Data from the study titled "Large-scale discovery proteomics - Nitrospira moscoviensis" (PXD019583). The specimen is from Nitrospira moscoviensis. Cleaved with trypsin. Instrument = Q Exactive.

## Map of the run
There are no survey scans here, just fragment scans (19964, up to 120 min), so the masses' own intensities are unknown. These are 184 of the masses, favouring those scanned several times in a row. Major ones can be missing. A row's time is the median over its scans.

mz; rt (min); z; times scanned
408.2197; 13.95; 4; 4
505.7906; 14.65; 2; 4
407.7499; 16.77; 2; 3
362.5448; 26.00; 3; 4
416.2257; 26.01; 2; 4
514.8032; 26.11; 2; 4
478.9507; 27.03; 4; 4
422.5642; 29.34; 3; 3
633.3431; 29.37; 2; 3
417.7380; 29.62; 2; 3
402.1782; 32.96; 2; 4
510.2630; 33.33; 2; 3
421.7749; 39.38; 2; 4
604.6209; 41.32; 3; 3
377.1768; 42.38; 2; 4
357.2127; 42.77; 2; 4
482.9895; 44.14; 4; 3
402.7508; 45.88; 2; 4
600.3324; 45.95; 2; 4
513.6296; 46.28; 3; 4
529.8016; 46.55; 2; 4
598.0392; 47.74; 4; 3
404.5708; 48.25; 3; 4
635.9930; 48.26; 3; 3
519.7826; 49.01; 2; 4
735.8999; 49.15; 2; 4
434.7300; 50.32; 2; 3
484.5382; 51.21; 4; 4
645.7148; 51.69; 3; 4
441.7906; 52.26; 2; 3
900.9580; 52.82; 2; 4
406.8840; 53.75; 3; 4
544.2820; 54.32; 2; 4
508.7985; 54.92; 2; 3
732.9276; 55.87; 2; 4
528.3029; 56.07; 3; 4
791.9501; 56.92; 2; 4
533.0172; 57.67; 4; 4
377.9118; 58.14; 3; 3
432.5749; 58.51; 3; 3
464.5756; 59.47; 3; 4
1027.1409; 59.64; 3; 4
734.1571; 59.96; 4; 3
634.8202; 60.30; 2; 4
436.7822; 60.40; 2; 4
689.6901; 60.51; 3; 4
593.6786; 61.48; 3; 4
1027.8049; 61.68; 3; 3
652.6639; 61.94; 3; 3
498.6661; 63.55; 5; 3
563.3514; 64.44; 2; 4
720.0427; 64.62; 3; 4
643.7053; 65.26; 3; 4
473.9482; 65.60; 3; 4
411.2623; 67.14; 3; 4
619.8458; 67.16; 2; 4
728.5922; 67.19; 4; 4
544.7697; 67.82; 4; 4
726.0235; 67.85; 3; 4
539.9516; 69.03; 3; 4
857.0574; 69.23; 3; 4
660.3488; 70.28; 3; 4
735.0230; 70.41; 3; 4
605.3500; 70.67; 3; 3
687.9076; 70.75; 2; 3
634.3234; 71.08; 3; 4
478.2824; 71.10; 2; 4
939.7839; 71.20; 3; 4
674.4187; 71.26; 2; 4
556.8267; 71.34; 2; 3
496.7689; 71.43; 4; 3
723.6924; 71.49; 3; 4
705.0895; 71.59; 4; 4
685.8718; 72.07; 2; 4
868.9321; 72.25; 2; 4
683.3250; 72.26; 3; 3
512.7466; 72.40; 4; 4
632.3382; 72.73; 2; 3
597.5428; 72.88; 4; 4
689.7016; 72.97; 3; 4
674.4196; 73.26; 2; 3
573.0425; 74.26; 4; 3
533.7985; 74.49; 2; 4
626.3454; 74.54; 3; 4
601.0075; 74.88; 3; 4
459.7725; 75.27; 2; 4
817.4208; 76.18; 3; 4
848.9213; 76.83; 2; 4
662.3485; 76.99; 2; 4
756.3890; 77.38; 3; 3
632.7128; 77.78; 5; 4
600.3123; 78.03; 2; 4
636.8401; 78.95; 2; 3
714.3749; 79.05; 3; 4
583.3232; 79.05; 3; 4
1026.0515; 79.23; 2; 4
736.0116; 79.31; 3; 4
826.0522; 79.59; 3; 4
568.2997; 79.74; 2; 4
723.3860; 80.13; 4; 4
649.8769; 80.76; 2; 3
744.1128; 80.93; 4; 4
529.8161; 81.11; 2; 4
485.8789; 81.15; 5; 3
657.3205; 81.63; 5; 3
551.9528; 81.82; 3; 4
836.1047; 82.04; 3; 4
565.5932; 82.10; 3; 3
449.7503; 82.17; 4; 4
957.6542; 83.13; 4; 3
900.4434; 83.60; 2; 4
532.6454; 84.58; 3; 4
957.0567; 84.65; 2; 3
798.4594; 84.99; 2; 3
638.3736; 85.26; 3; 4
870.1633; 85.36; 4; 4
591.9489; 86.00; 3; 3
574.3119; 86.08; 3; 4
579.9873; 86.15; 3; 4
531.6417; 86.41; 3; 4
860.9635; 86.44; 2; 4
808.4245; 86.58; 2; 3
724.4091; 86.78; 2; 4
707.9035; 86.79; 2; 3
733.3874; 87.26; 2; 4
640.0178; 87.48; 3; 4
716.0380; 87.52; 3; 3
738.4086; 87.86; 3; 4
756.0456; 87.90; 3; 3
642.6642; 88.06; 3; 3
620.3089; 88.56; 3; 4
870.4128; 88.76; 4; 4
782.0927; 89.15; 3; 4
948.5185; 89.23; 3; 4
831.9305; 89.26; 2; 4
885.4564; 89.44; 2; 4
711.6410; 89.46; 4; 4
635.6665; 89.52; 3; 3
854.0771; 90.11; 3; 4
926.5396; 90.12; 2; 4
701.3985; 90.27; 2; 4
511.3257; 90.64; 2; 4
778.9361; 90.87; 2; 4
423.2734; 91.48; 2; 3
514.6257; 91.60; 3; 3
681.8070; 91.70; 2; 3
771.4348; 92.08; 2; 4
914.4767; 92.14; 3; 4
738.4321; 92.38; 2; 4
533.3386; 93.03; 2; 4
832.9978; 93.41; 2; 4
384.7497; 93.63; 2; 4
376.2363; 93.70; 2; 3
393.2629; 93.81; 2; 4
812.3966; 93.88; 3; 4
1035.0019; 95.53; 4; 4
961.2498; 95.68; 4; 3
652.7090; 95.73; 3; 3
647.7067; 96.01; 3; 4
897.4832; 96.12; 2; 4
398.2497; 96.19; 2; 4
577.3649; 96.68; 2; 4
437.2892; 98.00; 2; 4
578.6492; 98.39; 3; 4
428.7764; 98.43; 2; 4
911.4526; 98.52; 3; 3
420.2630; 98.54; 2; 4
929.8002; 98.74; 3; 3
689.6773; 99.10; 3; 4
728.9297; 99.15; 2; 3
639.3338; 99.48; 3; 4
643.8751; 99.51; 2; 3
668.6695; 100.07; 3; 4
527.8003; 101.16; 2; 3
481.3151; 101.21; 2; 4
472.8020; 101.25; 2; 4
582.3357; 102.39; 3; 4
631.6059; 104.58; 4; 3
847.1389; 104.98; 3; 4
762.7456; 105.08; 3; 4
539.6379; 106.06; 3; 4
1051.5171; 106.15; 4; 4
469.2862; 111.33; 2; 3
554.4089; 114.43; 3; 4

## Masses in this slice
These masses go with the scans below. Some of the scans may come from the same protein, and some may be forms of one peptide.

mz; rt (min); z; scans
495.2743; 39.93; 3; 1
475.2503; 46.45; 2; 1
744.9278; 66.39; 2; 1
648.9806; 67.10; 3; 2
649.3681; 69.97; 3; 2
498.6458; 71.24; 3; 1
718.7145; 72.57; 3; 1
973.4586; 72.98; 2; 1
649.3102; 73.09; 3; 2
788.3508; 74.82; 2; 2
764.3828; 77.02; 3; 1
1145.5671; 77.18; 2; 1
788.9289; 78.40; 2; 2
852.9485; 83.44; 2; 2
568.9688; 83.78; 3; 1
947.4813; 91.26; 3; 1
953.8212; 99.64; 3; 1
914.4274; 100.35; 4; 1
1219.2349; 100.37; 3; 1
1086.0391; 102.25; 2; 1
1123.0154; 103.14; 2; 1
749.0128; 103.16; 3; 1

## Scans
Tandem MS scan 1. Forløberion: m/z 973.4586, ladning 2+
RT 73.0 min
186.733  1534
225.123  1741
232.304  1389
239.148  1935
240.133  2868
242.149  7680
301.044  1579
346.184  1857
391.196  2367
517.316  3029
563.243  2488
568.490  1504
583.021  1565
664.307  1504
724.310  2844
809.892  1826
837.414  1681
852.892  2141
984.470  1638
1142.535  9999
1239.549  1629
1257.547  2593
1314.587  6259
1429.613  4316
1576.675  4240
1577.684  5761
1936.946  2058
Proposed sequence: IQKFDGN(deam)GTFLC(cam)AFGNR
Confidence: 98%
Explained peaks: {"225.12": "b2-NH3", "242.15": "b2", "346.18": "y3", "391.20": "internal KFD", "517.32": "b4", "724.31": "y6", "837.41": "y7", "852.89": "y15++", "984.47": "y8", "1142.54": "y10", "1239.55": "y11-H2O", "1257.55": "y11", "1314.59": "y12", "1429.61": "y13", "1576.68": "y14", "1577.68": "y14 iso1"}

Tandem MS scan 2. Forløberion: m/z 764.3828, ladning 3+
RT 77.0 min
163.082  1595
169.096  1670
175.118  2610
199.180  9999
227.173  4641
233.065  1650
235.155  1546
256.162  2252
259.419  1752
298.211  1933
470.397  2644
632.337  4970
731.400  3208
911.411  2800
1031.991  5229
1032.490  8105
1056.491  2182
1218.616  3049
Proposed sequence: LLFVC(cam)NPNNPTGTMVSAEAVR selected as M+1
Confidence: 85%
Explained peaks: {"175.12": "y1", "199.18": "a2", "227.17": "b2", "632.34": "y6", "731.40": "y7", "1032.49": "y19++", "1218.62": "y12"}

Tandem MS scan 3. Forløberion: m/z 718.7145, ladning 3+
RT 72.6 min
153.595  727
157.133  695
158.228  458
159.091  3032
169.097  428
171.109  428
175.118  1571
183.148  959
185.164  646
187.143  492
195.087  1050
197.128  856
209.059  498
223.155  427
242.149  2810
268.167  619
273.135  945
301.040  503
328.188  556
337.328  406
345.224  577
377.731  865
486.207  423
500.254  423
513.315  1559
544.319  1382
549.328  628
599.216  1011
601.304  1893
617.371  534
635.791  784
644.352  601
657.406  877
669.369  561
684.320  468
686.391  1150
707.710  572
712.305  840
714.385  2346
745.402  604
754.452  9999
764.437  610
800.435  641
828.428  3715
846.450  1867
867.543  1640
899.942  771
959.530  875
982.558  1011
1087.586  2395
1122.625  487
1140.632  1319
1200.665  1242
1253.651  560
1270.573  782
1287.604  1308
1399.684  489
Proposed sequence: RQTNTINWGTDLPLAQGIR
Confidence: 99%
Explained peaks: {"159.09": "immonium W", "175.12": "y1", "345.22": "y3", "377.73": "y7++", "500.25": "b4", "544.32": "y5", "601.30": "b5", "635.79": "b11-NH3++", "657.41": "y6", "686.39": "a6", "714.39": "b6", "754.45": "y7", "800.44": "a7", "828.43": "b7", "867.54": "y8", "982.56": "y9", "1122.63": "y11-H2O", "1140.63": "y11", "1270.57": "b11-NH3", "1287.60": "b11"}

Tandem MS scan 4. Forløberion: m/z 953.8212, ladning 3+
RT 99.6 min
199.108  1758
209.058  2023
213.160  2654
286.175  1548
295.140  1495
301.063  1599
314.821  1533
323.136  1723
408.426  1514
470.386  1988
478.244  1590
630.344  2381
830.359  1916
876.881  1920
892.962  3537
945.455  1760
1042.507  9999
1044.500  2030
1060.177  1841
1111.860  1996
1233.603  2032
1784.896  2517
Proposed sequence: VLEGPGFFVEPTIMTAKPEWPVMQR
Confidence: 60%
Explained peaks: {"199.11": "internal PT", "213.16": "b2", "630.34": "y5", "892.96": "y15++", "945.46": "y7", "1042.51": "y8", "1784.90": "y15"}

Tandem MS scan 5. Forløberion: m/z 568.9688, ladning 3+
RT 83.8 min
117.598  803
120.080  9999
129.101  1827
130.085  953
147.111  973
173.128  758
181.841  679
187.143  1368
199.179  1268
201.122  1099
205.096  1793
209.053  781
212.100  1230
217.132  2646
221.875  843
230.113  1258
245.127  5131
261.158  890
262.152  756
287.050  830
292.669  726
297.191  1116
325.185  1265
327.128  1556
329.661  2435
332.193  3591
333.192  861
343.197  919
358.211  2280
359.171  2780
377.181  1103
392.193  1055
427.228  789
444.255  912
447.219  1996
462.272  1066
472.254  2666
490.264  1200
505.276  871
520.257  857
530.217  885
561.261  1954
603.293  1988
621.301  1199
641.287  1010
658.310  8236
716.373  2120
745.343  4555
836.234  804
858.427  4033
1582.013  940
Proposed sequence: FGATIPFILSPNDGQK
Confidence: 99%
Explained peaks: {"120.08": "immonium F", "129.10": "y1-H2O", "130.09": "y1-NH3", "147.11": "y1", "173.13": "internal LS-CO", "201.12": "internal LS", "205.10": "b2", "212.10": "internal PN", "217.13": "internal PF-CO", "230.11": "internal GAT", "245.13": "internal PF", "261.16": "internal FI", "327.13": "internal PND", "329.66": "y6++", "332.19": "y3", "343.20": "internal GATI", "358.21": "internal IPF", "359.17": "b4-H2O", "377.18": "b4", "447.22": "y4", "462.27": "a5", "472.25": "b5-H2O", "490.26": "b5", "561.26": "y5", "641.29": "y6-NH3", "658.31": "y6", "716.37": "b7-H2O", "745.34": "y7", "858.43": "y8"}

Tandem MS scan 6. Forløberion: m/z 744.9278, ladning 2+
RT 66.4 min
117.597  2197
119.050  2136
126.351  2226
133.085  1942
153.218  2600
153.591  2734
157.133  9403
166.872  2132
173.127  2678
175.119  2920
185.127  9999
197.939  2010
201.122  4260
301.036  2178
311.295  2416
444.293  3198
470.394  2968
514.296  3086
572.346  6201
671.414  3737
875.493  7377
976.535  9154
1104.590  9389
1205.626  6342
Proposed sequence: ALVTGATGFVGAAVVR
Confidence: 90%
Explained peaks: {"157.13": "a2", "173.13": "internal VT-CO", "175.12": "y1", "185.13": "b2", "201.12": "internal VT", "444.29": "y4", "572.35": "y6", "671.41": "y7", "875.49": "y9", "976.54": "y10", "1104.59": "y12"}

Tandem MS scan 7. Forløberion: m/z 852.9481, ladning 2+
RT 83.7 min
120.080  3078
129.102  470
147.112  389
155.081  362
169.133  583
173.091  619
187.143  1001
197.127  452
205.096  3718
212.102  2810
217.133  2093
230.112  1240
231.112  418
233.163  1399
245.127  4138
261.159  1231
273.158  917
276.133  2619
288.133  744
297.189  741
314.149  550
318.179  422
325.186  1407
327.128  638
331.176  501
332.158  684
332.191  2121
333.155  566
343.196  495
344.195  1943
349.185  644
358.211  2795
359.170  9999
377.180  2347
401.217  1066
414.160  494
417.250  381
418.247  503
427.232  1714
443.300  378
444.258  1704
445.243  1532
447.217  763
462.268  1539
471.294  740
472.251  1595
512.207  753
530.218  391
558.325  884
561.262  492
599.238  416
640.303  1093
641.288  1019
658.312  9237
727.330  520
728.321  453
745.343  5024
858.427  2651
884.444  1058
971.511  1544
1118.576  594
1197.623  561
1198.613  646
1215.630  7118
The same neutral mass as scan 5, at another charge and at about the same time. Recurring here: scan 5's b4, y1, y3, y4, y5, y6, y7 and y8.
Proposed sequence: FGATIPFILSPNDGQK
Confidence: 99%
Explained peaks: {"120.08": "immonium F", "129.10": "y1-H2O", "147.11": "y1", "155.08": "internal AT-H2O", "173.09": "internal AT", "205.10": "b2", "212.10": "internal PN", "217.13": "internal PF-CO", "230.11": "internal GAT", "233.16": "internal FI-CO", "245.13": "internal PF", "261.16": "internal FI", "276.13": "b3", "327.13": "internal PND", "332.19": "y3", "343.20": "internal GATI", "349.19": "a4", "358.21": "internal IPF", "359.17": "b4-H2O", "377.18": "b4", "414.16": "internal SPND", "447.22": "y4", "471.29": "internal IPFI", "472.25": "b5-H2O", "512.21": "internal PNDGQ", "558.33": "internal PFILS", "561.26": "y5", "640.30": "y6-H2O", "641.29": "y6-NH3", "658.31": "y6", "727.33": "y7-H2O", "728.32": "y7-NH3", "745.34": "y7", "858.43": "y8", "971.51": "y9", "1118.58": "y10", "1197.62": "y11-H2O", "1198.61": "y11-NH3", "1215.63": "y11"}

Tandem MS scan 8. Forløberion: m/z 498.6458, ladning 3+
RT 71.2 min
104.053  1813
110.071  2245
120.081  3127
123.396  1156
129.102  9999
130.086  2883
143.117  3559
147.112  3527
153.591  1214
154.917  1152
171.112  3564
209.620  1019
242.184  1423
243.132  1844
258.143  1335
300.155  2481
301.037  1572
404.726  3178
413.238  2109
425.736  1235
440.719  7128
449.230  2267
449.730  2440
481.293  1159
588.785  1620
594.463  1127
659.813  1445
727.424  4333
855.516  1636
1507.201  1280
Proposed sequence: LGLELLKPELIQK
Confidence: 90%
Explained peaks: {"129.10": "y1-H2O", "130.09": "y1-NH3", "143.12": "a2", "147.11": "y1", "171.11": "b2", "258.14": "y2-NH3", "300.16": "internal GLE", "413.24": "b4"}

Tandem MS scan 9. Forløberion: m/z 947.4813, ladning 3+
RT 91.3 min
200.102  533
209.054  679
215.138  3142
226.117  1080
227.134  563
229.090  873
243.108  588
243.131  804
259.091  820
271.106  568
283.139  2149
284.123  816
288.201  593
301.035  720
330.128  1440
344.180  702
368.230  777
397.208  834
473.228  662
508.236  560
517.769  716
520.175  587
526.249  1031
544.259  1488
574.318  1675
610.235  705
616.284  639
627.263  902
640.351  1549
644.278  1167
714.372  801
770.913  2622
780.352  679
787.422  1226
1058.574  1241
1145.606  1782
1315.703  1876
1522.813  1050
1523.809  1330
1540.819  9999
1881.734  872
Proposed sequence: TLEEAIGMQNNVPQGLSSALFTNHLR
Confidence: 90%
Explained peaks: {"215.14": "b2", "226.12": "internal PQ", "243.11": "internal QN", "243.13": "internal LE", "259.09": "internal EE", "283.14": "internal PQG", "288.20": "y2", "330.13": "internal EEA", "344.18": "b3", "473.23": "b4", "526.25": "b5-H2O", "544.26": "b5", "640.35": "y5", "714.37": "b7", "770.91": "y14++", "787.42": "y6", "1058.57": "y9", "1145.61": "y10", "1315.70": "y12", "1522.81": "y14-H2O", "1523.81": "y14-NH3", "1540.82": "y14"}

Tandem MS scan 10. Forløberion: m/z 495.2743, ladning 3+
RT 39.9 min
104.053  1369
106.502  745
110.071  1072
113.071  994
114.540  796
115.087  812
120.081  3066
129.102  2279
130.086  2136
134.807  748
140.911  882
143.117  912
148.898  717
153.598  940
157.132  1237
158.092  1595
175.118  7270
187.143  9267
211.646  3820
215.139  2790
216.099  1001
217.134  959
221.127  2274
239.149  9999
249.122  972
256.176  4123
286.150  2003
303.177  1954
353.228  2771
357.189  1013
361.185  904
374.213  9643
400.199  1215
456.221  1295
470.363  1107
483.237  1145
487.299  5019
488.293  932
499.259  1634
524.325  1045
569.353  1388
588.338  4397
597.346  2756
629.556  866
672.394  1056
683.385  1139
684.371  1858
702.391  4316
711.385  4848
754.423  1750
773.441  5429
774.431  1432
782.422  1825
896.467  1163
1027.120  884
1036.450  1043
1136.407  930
Proposed sequence: VRPPFNANTLAQR
Confidence: 99%
Explained peaks: {"120.08": "b2-NH3++", "158.09": "y1-NH3", "175.12": "y1", "187.14": "internal TL-CO", "215.14": "internal TL", "216.10": "internal NT", "217.13": "b4-NH3++", "239.15": "b2-NH3", "256.18": "b2", "286.15": "y2-NH3", "303.18": "y2", "353.23": "b3", "357.19": "y3-NH3", "374.21": "y3", "456.22": "internal PPFN", "487.30": "y4", "499.26": "b9++", "569.35": "a5", "588.34": "y5", "597.35": "b5", "684.37": "y6-H2O", "702.39": "y6", "711.39": "b6", "773.44": "y7", "782.42": "b7", "896.47": "b8"}

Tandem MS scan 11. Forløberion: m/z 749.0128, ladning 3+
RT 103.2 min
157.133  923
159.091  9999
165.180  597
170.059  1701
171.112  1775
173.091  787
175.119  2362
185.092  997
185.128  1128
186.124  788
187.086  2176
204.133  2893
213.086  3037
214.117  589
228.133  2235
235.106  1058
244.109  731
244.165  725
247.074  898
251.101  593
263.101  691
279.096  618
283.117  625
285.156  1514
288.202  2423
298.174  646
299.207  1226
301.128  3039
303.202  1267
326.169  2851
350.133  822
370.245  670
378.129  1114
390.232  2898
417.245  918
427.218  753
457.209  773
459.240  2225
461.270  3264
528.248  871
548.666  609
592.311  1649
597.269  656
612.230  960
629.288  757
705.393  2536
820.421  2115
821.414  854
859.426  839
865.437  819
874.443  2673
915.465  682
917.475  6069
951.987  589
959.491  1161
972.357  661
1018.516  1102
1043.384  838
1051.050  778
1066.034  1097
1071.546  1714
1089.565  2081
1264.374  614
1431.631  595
Proposed sequence: GGWMDFDYAIATPDLMASVGK
Confidence: 99%
Explained peaks: {"157.13": "internal AI-CO", "159.09": "immonium W", "173.09": "internal AT", "185.09": "internal PD-CO", "185.13": "internal AI", "186.12": "y2-H2O", "204.13": "y2", "213.09": "internal PD", "235.11": "internal YA", "244.11": "internal GW", "247.07": "internal MD", "251.10": "internal DY-CO", "263.10": "internal DF", "279.10": "internal DY", "283.12": "b3-H2O", "301.13": "b3", "303.20": "y3", "326.17": "internal PDL", "350.13": "internal DYA", "378.13": "internal DFD", "390.23": "y4", "427.22": "internal TPDL", "457.21": "internal PDLM", "459.24": "y9++", "461.27": "y5", "528.25": "internal PDLMA", "592.31": "y6", "705.39": "y7", "820.42": "y8", "917.48": "y9", "972.36": "b8", "1018.52": "y10", "1043.38": "b9", "1071.55": "y11-H2O", "1089.57": "y11"}

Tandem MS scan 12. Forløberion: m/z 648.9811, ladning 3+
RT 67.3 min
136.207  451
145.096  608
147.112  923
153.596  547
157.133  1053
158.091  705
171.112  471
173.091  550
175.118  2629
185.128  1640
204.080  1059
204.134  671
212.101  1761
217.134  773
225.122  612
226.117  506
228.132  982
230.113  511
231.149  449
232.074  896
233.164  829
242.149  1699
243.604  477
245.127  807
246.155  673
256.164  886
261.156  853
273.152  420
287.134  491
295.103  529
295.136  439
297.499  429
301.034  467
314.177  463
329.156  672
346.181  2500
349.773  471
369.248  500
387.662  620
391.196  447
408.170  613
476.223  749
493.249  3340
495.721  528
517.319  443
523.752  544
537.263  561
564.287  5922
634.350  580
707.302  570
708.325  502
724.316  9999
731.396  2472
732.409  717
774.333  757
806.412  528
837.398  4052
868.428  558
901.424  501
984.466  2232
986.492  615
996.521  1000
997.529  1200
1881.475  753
Relative to scan 1, this peptide measures about 0.98 Da lighter. Shared peaks include scan 1's b2, y3, y6, y7 and y8.
Proposed sequence: IQKFDGNGTFLC(cam)AFGNR
Confidence: 99%
Explained peaks: {"158.09": "y1-NH3", "175.12": "y1", "204.08": "internal C(cam)A-CO", "225.12": "b2-NH3", "232.07": "internal C(cam)A", "233.16": "internal FL-CO", "242.15": "b2", "261.16": "internal FL", "329.16": "y3-NH3", "346.18": "y3", "391.20": "internal KFD", "476.22": "y4-NH3", "493.25": "y4", "564.29": "y5", "724.32": "y6", "837.40": "y7", "984.47": "y8"}

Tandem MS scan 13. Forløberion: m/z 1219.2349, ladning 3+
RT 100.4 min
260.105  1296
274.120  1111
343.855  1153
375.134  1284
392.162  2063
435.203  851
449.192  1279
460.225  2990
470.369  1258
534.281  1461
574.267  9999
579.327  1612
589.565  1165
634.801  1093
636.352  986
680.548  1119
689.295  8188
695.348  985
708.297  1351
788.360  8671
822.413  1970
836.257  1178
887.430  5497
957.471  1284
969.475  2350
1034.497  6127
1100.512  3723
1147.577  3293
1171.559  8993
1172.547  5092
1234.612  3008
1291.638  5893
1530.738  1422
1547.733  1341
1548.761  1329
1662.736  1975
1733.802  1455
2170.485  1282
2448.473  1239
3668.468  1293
Proposed sequence: GASLLHGGEFMAPMYGLC(cam)VDQQGSLFVVDNGNNR selected as M+2
Confidence: 99%
Explained peaks: {"260.11": "internal C(cam)V", "274.12": "internal LC(cam)", "375.13": "internal C(cam)VD", "392.16": "internal PMY", "460.23": "y4", "574.27": "y5", "579.33": "b6", "634.80": "b13++", "636.35": "b7", "689.30": "y6", "788.36": "y7", "822.41": "b9", "887.43": "y8", "969.48": "b10", "1034.50": "y9", "1100.51": "b11", "1147.58": "y10", "1171.56": "b12", "1234.61": "y11", "1291.64": "y12", "1530.74": "y14-NH3", "1547.73": "y14"}

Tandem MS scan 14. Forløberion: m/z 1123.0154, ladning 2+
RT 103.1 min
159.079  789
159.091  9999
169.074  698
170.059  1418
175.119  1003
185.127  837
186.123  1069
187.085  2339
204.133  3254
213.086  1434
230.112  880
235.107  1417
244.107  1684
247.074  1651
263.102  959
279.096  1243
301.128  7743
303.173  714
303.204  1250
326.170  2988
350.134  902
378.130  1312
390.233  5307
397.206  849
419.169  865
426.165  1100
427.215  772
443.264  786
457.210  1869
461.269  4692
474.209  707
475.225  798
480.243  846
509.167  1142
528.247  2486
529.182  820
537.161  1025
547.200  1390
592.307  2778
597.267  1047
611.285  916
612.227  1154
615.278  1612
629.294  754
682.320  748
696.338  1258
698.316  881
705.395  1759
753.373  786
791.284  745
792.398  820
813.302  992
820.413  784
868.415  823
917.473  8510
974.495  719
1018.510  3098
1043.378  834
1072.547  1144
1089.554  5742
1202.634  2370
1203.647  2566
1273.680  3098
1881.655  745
Same neutral mass as scan 11, in a different charge state and at about the same time. Recurring here: that scan's y4, y5, y6, y7, y8, y9, y10 and y11.
Proposed sequence: GGWMDFDYAIATPDLMASVGK
Confidence: 99%
Explained peaks: {"159.09": "immonium W", "185.13": "internal AI", "186.12": "y2-H2O", "204.13": "y2", "213.09": "internal PD", "235.11": "internal YA", "244.11": "internal GW", "247.07": "internal MD", "263.10": "internal DF", "279.10": "internal DY", "301.13": "b3", "303.20": "y3", "326.17": "internal PDL", "350.13": "internal DYA", "378.13": "internal DFD", "390.23": "y4", "426.17": "internal FDY", "427.22": "internal TPDL", "443.26": "y5-H2O", "457.21": "internal PDLM", "461.27": "y5", "509.17": "internal MDFD", "528.25": "internal PDLMA", "529.18": "b5-H2O", "547.20": "b5", "592.31": "y6", "615.28": "internal PDLMAS", "705.40": "y7", "791.28": "b7-H2O", "820.41": "y8", "917.47": "y9", "1018.51": "y10", "1043.38": "b9", "1072.55": "y11-NH3", "1089.55": "y11", "1202.63": "y12", "1203.65": "y12 iso1", "1273.68": "y13"}

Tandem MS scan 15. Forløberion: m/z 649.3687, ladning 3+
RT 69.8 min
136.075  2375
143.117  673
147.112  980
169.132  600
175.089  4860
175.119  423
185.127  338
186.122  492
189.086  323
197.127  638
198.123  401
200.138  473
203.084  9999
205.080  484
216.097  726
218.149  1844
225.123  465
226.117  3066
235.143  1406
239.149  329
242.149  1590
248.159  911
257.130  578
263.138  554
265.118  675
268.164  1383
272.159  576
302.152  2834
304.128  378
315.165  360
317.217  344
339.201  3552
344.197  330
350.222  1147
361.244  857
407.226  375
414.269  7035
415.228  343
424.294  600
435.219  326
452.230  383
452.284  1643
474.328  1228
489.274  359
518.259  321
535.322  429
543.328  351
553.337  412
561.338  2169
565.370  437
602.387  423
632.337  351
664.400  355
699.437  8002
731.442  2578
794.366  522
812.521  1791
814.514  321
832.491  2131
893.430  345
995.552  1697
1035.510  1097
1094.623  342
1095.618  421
Proposed sequence: IQKFDTSTNVLPQLLTK
Confidence: 99%
Explained peaks: {"147.11": "y1", "225.12": "b2-NH3", "242.15": "b2", "248.16": "y2", "315.17": "internal TNV", "339.20": "internal LPQ", "350.22": "y6++", "361.24": "y3", "452.23": "b8-H2O++", "452.28": "internal LPQL", "474.33": "y4", "518.26": "b9++", "602.39": "y5", "632.34": "b5", "699.44": "y6", "812.52": "y7", "1035.51": "b9"}
Probable second peptide in the scan: MAVYTGIFPVAK (2+, m/z 648.85): b2 203.08, y2 218.15, b3 302.15, y3 317.22, y4 414.27, y5 561.34, y7 731.44, y8 832.49, y9 995.55, y10 1094.62

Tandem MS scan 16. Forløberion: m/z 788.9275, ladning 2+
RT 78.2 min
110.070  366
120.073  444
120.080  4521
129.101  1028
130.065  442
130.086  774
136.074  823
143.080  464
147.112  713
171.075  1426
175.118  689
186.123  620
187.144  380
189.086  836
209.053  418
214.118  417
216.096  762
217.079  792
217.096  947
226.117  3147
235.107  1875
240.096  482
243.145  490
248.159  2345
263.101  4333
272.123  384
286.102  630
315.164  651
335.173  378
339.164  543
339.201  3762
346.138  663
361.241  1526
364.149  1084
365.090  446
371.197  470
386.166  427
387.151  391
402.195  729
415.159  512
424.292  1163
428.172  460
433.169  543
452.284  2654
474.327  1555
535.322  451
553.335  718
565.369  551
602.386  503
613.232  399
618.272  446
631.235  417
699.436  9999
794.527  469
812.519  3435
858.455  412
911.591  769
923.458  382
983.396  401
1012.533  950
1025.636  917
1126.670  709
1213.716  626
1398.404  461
Against scan 15, the neutral mass is about 369.24 Da lighter. Shared peaks include scan 15's y1, y2, y3, y4, y5, y6 and y7. Moved by the same mass: that scan's b5 to 263.10 (b2 here).
Proposed sequence: FDTSTNVLPQLLTK
Confidence: 99%
Explained peaks: {"120.08": "immonium F", "129.10": "y1-H2O", "130.09": "y1-NH3", "147.11": "y1", "171.08": "internal TS-H2O", "186.12": "internal NV-CO", "189.09": "internal TS", "214.12": "internal NV", "216.10": "internal TN", "217.08": "internal DT", "226.12": "internal PQ", "235.11": "a2", "248.16": "y2", "263.10": "b2", "315.16": "internal TNV", "339.20": "internal LPQ", "346.14": "b3-H2O", "361.24": "y3", "364.15": "b3", "402.20": "internal STNV", "433.17": "b4-H2O", "452.28": "internal LPQL", "474.33": "y4", "553.34": "internal PQLLT", "602.39": "y5", "699.44": "y6", "812.52": "y7", "911.59": "y8", "1025.64": "y9", "1126.67": "y10", "1213.72": "y11"}

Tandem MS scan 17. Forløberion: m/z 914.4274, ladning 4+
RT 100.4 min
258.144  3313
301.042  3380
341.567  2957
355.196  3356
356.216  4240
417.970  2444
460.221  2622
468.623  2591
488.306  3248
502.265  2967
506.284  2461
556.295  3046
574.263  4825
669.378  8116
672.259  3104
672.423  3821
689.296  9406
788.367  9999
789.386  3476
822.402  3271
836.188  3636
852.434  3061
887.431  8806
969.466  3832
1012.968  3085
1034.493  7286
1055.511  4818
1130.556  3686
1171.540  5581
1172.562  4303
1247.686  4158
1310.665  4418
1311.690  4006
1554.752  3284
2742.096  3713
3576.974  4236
Proposed sequence: GASLLHGGEFMAPMYGLC(cam)VDQQGSLFVVDNGNNR selected as M+1
Confidence: 90%
Explained peaks: {"258.14": "internal GSL", "460.22": "y4", "574.26": "y5", "672.26": "y6-NH3", "689.30": "y6", "788.37": "y7", "822.40": "b9", "887.43": "y8", "969.47": "b10", "1034.49": "y9", "1130.56": "y10-NH3", "1171.54": "b12"}

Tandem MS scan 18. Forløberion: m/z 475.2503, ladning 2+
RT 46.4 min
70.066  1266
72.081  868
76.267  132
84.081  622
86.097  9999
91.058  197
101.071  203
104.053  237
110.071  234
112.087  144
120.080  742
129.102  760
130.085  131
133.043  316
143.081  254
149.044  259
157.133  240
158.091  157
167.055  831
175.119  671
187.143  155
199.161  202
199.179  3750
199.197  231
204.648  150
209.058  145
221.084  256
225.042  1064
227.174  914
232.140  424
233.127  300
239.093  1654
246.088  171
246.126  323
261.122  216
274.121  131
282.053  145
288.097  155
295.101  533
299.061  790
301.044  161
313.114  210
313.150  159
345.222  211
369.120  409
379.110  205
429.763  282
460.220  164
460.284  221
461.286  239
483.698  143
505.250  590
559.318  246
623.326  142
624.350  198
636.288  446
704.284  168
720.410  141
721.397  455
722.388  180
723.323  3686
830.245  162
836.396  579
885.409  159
Proposed sequence: LLSMC(cam)IGR
Confidence: 99%
Explained peaks: {"86.10": "immonium L/I", "104.05": "immonium M", "112.09": "immonium R-NH3", "133.04": "immonium C(cam)", "158.09": "y1-NH3", "175.12": "y1", "199.18": "a2", "227.17": "b2", "232.14": "y2", "246.13": "internal C(cam)I-CO", "274.12": "internal C(cam)I", "345.22": "y3", "379.11": "internal SMC(cam)", "505.25": "y4", "636.29": "y5", "723.32": "y6", "836.40": "y7"}

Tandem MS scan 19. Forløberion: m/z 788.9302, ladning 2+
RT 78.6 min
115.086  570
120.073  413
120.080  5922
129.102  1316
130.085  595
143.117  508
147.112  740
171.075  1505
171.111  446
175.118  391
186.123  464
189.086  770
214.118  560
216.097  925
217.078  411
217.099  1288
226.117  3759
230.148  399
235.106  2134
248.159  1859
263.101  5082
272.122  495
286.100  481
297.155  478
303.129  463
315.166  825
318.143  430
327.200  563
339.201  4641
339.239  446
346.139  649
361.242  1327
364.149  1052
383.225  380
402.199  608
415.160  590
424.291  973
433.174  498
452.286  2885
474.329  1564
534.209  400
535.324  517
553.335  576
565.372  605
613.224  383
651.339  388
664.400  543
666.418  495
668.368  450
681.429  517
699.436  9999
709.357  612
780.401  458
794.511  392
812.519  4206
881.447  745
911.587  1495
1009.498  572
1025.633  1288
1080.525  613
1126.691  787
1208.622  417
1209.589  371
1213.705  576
Same precursor as scan 16 and at about the same time. Shared peaks include that scan's y2, y3, y4, y6, y7, y8, y9 and y11.
Proposed sequence: FDTSTNVLPQLLTK
Confidence: 99%
Explained peaks: {"120.08": "immonium F", "129.10": "y1-H2O", "130.09": "y1-NH3", "147.11": "y1", "171.08": "internal TS-H2O", "186.12": "internal NV-CO", "189.09": "internal TS", "214.12": "internal NV", "216.10": "internal TN", "226.12": "internal PQ", "230.15": "y2-H2O", "235.11": "a2", "248.16": "y2", "263.10": "b2", "297.16": "internal TNV-H2O", "303.13": "internal STN", "315.17": "internal TNV", "327.20": "internal NVL", "339.20": "internal LPQ", "346.14": "b3-H2O", "361.24": "y3", "364.15": "b3", "402.20": "internal STNV", "433.17": "b4-H2O", "452.29": "internal LPQL", "474.33": "y4", "553.34": "internal PQLLT", "681.43": "y6-H2O", "699.44": "y6", "794.51": "y7-H2O", "812.52": "y7", "911.59": "y8", "1025.63": "y9", "1213.71": "y11"}

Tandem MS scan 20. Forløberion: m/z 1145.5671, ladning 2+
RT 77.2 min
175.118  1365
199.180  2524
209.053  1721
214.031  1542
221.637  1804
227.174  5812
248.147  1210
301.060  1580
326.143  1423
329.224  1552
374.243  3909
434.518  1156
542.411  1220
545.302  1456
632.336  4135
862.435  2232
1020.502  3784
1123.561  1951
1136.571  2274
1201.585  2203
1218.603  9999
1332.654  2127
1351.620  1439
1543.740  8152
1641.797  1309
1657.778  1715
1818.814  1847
Proposed sequence: LLFVC(cam)NPNNPTGTMVSAEAVR
Confidence: 99%
Explained peaks: {"175.12": "y1", "199.18": "a2", "227.17": "b2", "326.14": "internal NPN", "374.24": "b3", "545.30": "y5", "632.34": "y6", "862.44": "y8", "1020.50": "y10", "1136.57": "prec-H2O++", "1201.59": "y12-NH3", "1218.60": "y12", "1332.65": "y13", "1543.74": "y15", "1641.80": "b15-NH3", "1657.78": "y16"}

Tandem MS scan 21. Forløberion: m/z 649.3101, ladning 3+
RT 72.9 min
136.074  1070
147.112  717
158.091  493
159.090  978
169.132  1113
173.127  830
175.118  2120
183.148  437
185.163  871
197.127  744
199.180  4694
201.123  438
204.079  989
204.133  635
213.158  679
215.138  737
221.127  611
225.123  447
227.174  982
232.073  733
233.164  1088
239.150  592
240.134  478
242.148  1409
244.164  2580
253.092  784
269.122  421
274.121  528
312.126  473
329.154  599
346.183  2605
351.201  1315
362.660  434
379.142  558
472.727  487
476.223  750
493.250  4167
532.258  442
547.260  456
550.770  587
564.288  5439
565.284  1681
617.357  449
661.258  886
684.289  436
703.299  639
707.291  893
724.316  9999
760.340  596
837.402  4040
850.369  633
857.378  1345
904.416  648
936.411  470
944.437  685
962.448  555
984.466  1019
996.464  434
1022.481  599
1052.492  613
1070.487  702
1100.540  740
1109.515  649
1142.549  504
The same neutral mass as scan 1, in a different charge state and at about the same time. The peaks in common include that scan's b2, y3, y6, y7, y8 and y10.
Proposed sequence: IQKFDGN(deam)GTFLC(cam)AFGNR
Confidence: 85%
Explained peaks: {"158.09": "y1-NH3", "175.12": "y1", "204.08": "internal C(cam)A-CO", "225.12": "b2-NH3", "232.07": "internal C(cam)A", "242.15": "b2", "274.12": "internal LC(cam)", "329.15": "y3-NH3", "346.18": "y3", "362.66": "y6++", "379.14": "internal C(cam)AF", "472.73": "b9-H2O++", "476.22": "y4-NH3", "493.25": "y4", "547.26": "y5-NH3", "564.29": "y5", "707.29": "y6-NH3", "724.32": "y6", "837.40": "y7", "944.44": "b9-H2O", "962.45": "b9", "984.47": "y8", "1109.52": "b10", "1142.55": "y10"}

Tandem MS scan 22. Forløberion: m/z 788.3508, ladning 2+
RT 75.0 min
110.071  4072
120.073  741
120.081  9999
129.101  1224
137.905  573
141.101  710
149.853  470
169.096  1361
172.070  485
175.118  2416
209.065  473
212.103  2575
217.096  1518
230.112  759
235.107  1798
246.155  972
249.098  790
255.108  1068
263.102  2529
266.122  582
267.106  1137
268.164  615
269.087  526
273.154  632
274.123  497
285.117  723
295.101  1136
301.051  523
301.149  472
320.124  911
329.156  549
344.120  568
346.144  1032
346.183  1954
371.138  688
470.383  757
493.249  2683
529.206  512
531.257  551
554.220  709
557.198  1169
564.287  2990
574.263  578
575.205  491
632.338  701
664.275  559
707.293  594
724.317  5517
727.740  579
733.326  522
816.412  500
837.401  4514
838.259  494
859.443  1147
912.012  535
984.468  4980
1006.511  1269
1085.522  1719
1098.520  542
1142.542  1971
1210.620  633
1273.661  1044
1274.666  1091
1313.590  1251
Against scan 12, the neutral mass is about 369.23 Da lighter. Shared peaks include scan 12's y1, y3, y4, y5, y6, y7 and y8.
Proposed sequence: FDGNGTFLC(cam)AFGNR
Confidence: 99%
Explained peaks: {"120.08": "immonium F", "172.07": "internal GN", "175.12": "y1", "235.11": "a2", "263.10": "b2", "274.12": "internal LC(cam)", "320.12": "b3", "329.16": "y3-NH3", "344.12": "internal DGNG", "346.18": "y3", "493.25": "y4", "564.29": "y5", "575.21": "b6-NH3", "707.29": "y6-NH3", "724.32": "y6", "837.40": "y7", "984.47": "y8", "1085.52": "y9", "1142.54": "y10", "1313.59": "y12"}

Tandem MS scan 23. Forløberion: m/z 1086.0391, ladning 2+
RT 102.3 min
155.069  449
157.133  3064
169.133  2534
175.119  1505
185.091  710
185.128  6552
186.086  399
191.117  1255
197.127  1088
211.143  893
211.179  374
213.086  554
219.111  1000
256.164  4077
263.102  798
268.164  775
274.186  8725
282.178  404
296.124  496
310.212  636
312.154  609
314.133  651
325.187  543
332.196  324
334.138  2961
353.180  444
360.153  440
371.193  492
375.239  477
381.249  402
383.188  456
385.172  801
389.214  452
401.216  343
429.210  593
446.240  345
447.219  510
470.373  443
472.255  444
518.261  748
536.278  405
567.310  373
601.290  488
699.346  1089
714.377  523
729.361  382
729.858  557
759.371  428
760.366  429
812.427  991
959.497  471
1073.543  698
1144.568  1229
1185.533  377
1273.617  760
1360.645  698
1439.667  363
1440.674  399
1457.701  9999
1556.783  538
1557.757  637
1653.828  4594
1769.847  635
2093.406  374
Proposed sequence: ALAFDPVPSEANFLYFDVR
Confidence: 98%
Explained peaks: {"157.13": "a2", "169.13": "internal PV-CO", "175.12": "y1", "185.09": "internal PS", "185.13": "b2", "186.09": "internal AN", "191.12": "internal AF-CO", "197.13": "internal PV", "213.09": "internal DP", "219.11": "internal AF", "256.16": "b3", "263.10": "internal FD", "274.19": "y2", "296.12": "internal PSE-H2O", "312.15": "internal DPV", "314.13": "internal PSE", "332.20": "internal LAF", "334.14": "internal AFD", "360.15": "internal FDP", "385.17": "internal PSEA", "389.21": "y3", "446.24": "internal ANFL", "447.22": "internal LAFD", "518.26": "b5", "536.28": "y4", "699.35": "y5", "714.38": "b7", "729.36": "y12++", "729.86": "y12++ iso1", "812.43": "y6", "959.50": "y7", "1073.54": "y8", "1144.57": "y9", "1273.62": "y10", "1360.65": "y11", "1440.67": "y12-NH3", "1457.70": "y12", "1556.78": "y13", "1653.83": "y14"}

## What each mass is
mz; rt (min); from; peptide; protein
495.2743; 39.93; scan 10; VRPPFNANTLAQR; hisC
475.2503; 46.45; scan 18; LLSMC(cam)IGR; Putative NHL repeat protein (A0A0K2G9Z7)
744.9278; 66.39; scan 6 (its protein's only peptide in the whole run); ALVTGATGFVGAAVVR; dfrA (rests on one peptide)
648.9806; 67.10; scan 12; IQKFDGNGTFLC(cam)AFGNR; Putative NHL repeat protein (A0A0K2G9Z7)
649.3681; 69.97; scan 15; IQKFDTSTNVLPQLLTK; Putative NHL repeat protein (A0A0K2G9Z7)
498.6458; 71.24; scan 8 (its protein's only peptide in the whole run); LGLELLKPELIQK; Cytokinin riboside 5'-monophosphate phosphoribohydrolase (A0A0K2G7T9) (rests on one peptide)
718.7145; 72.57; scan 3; RQTNTINWGTDLPLAQGIR; aldehyde dehydrogenase (NAD(+)) (A0A0K2GIL8)
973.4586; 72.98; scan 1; IQKFDGN(deam)GTFLC(cam)AFGNR; Putative NHL repeat protein (A0A0K2G9Z7)
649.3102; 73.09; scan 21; IQKFDGN(deam)GTFLC(cam)AFGNR; Putative NHL repeat protein (A0A0K2G9Z7)
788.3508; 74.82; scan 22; FDGNGTFLC(cam)AFGNR; Putative NHL repeat protein (A0A0K2G9Z7)
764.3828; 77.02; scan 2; LLFVC(cam)NPNNPTGTMVSAEAVR selected as M+1; hisC
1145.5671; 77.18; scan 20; LLFVC(cam)NPNNPTGTMVSAEAVR; hisC
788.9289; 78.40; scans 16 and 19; FDTSTNVLPQLLTK; Putative NHL repeat protein (A0A0K2G9Z7)
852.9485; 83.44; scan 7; FGATIPFILSPNDGQK; Putative NHL repeat protein (A0A0K2G9Z7)
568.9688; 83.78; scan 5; FGATIPFILSPNDGQK; Putative NHL repeat protein (A0A0K2G9Z7)
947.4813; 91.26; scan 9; TLEEAIGMQNNVPQGLSSALFTNHLR; aldehyde dehydrogenase (NAD(+)) (A0A0K2GIL8)
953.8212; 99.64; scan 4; VLEGPGFFVEPTIMTAKPEWPVMQR (uncertain); aldehyde dehydrogenase (NAD(+)) (A0A0K2GIL8), if the peptide is right
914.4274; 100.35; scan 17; GASLLHGGEFMAPMYGLC(cam)VDQQGSLFVVDNGNNR selected as M+1; Putative NHL repeat protein (A0A0K2G9Z7)
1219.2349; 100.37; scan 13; GASLLHGGEFMAPMYGLC(cam)VDQQGSLFVVDNGNNR selected as M+2; Putative NHL repeat protein (A0A0K2G9Z7)
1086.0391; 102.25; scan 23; ALAFDPVPSEANFLYFDVR; hisC
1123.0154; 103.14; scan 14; GGWMDFDYAIATPDLMASVGK; rplA
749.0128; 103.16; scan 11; GGWMDFDYAIATPDLMASVGK; rplA

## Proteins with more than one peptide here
- Scans 1, 5, 7, 12, 13, 15, 16, 17, 18, 19, 21 and 22: 7 peptides of Putative NHL repeat protein (NITMOv2_1342, A0A0K2G9Z7). These scans cover residues 154-161, 387-403, 616-631, 671-704 and 849-865 of its 989 residues.
- Scans 2, 10, 20 and 23: 3 peptides of Histidinol-phosphate aminotransferase (hisC, A0A0K2G736). These scans cover residues 156-176, 249-261 and 293-311 of its 358 residues.
- Scans 3 and 9: 2 peptides of aldehyde dehydrogenase (NAD(+)) (NITMOv2_4411, A0A0K2GIL8). These scans cover residues 408-433 and 487-505 of its 508 residues. Scan 4 may belong here too.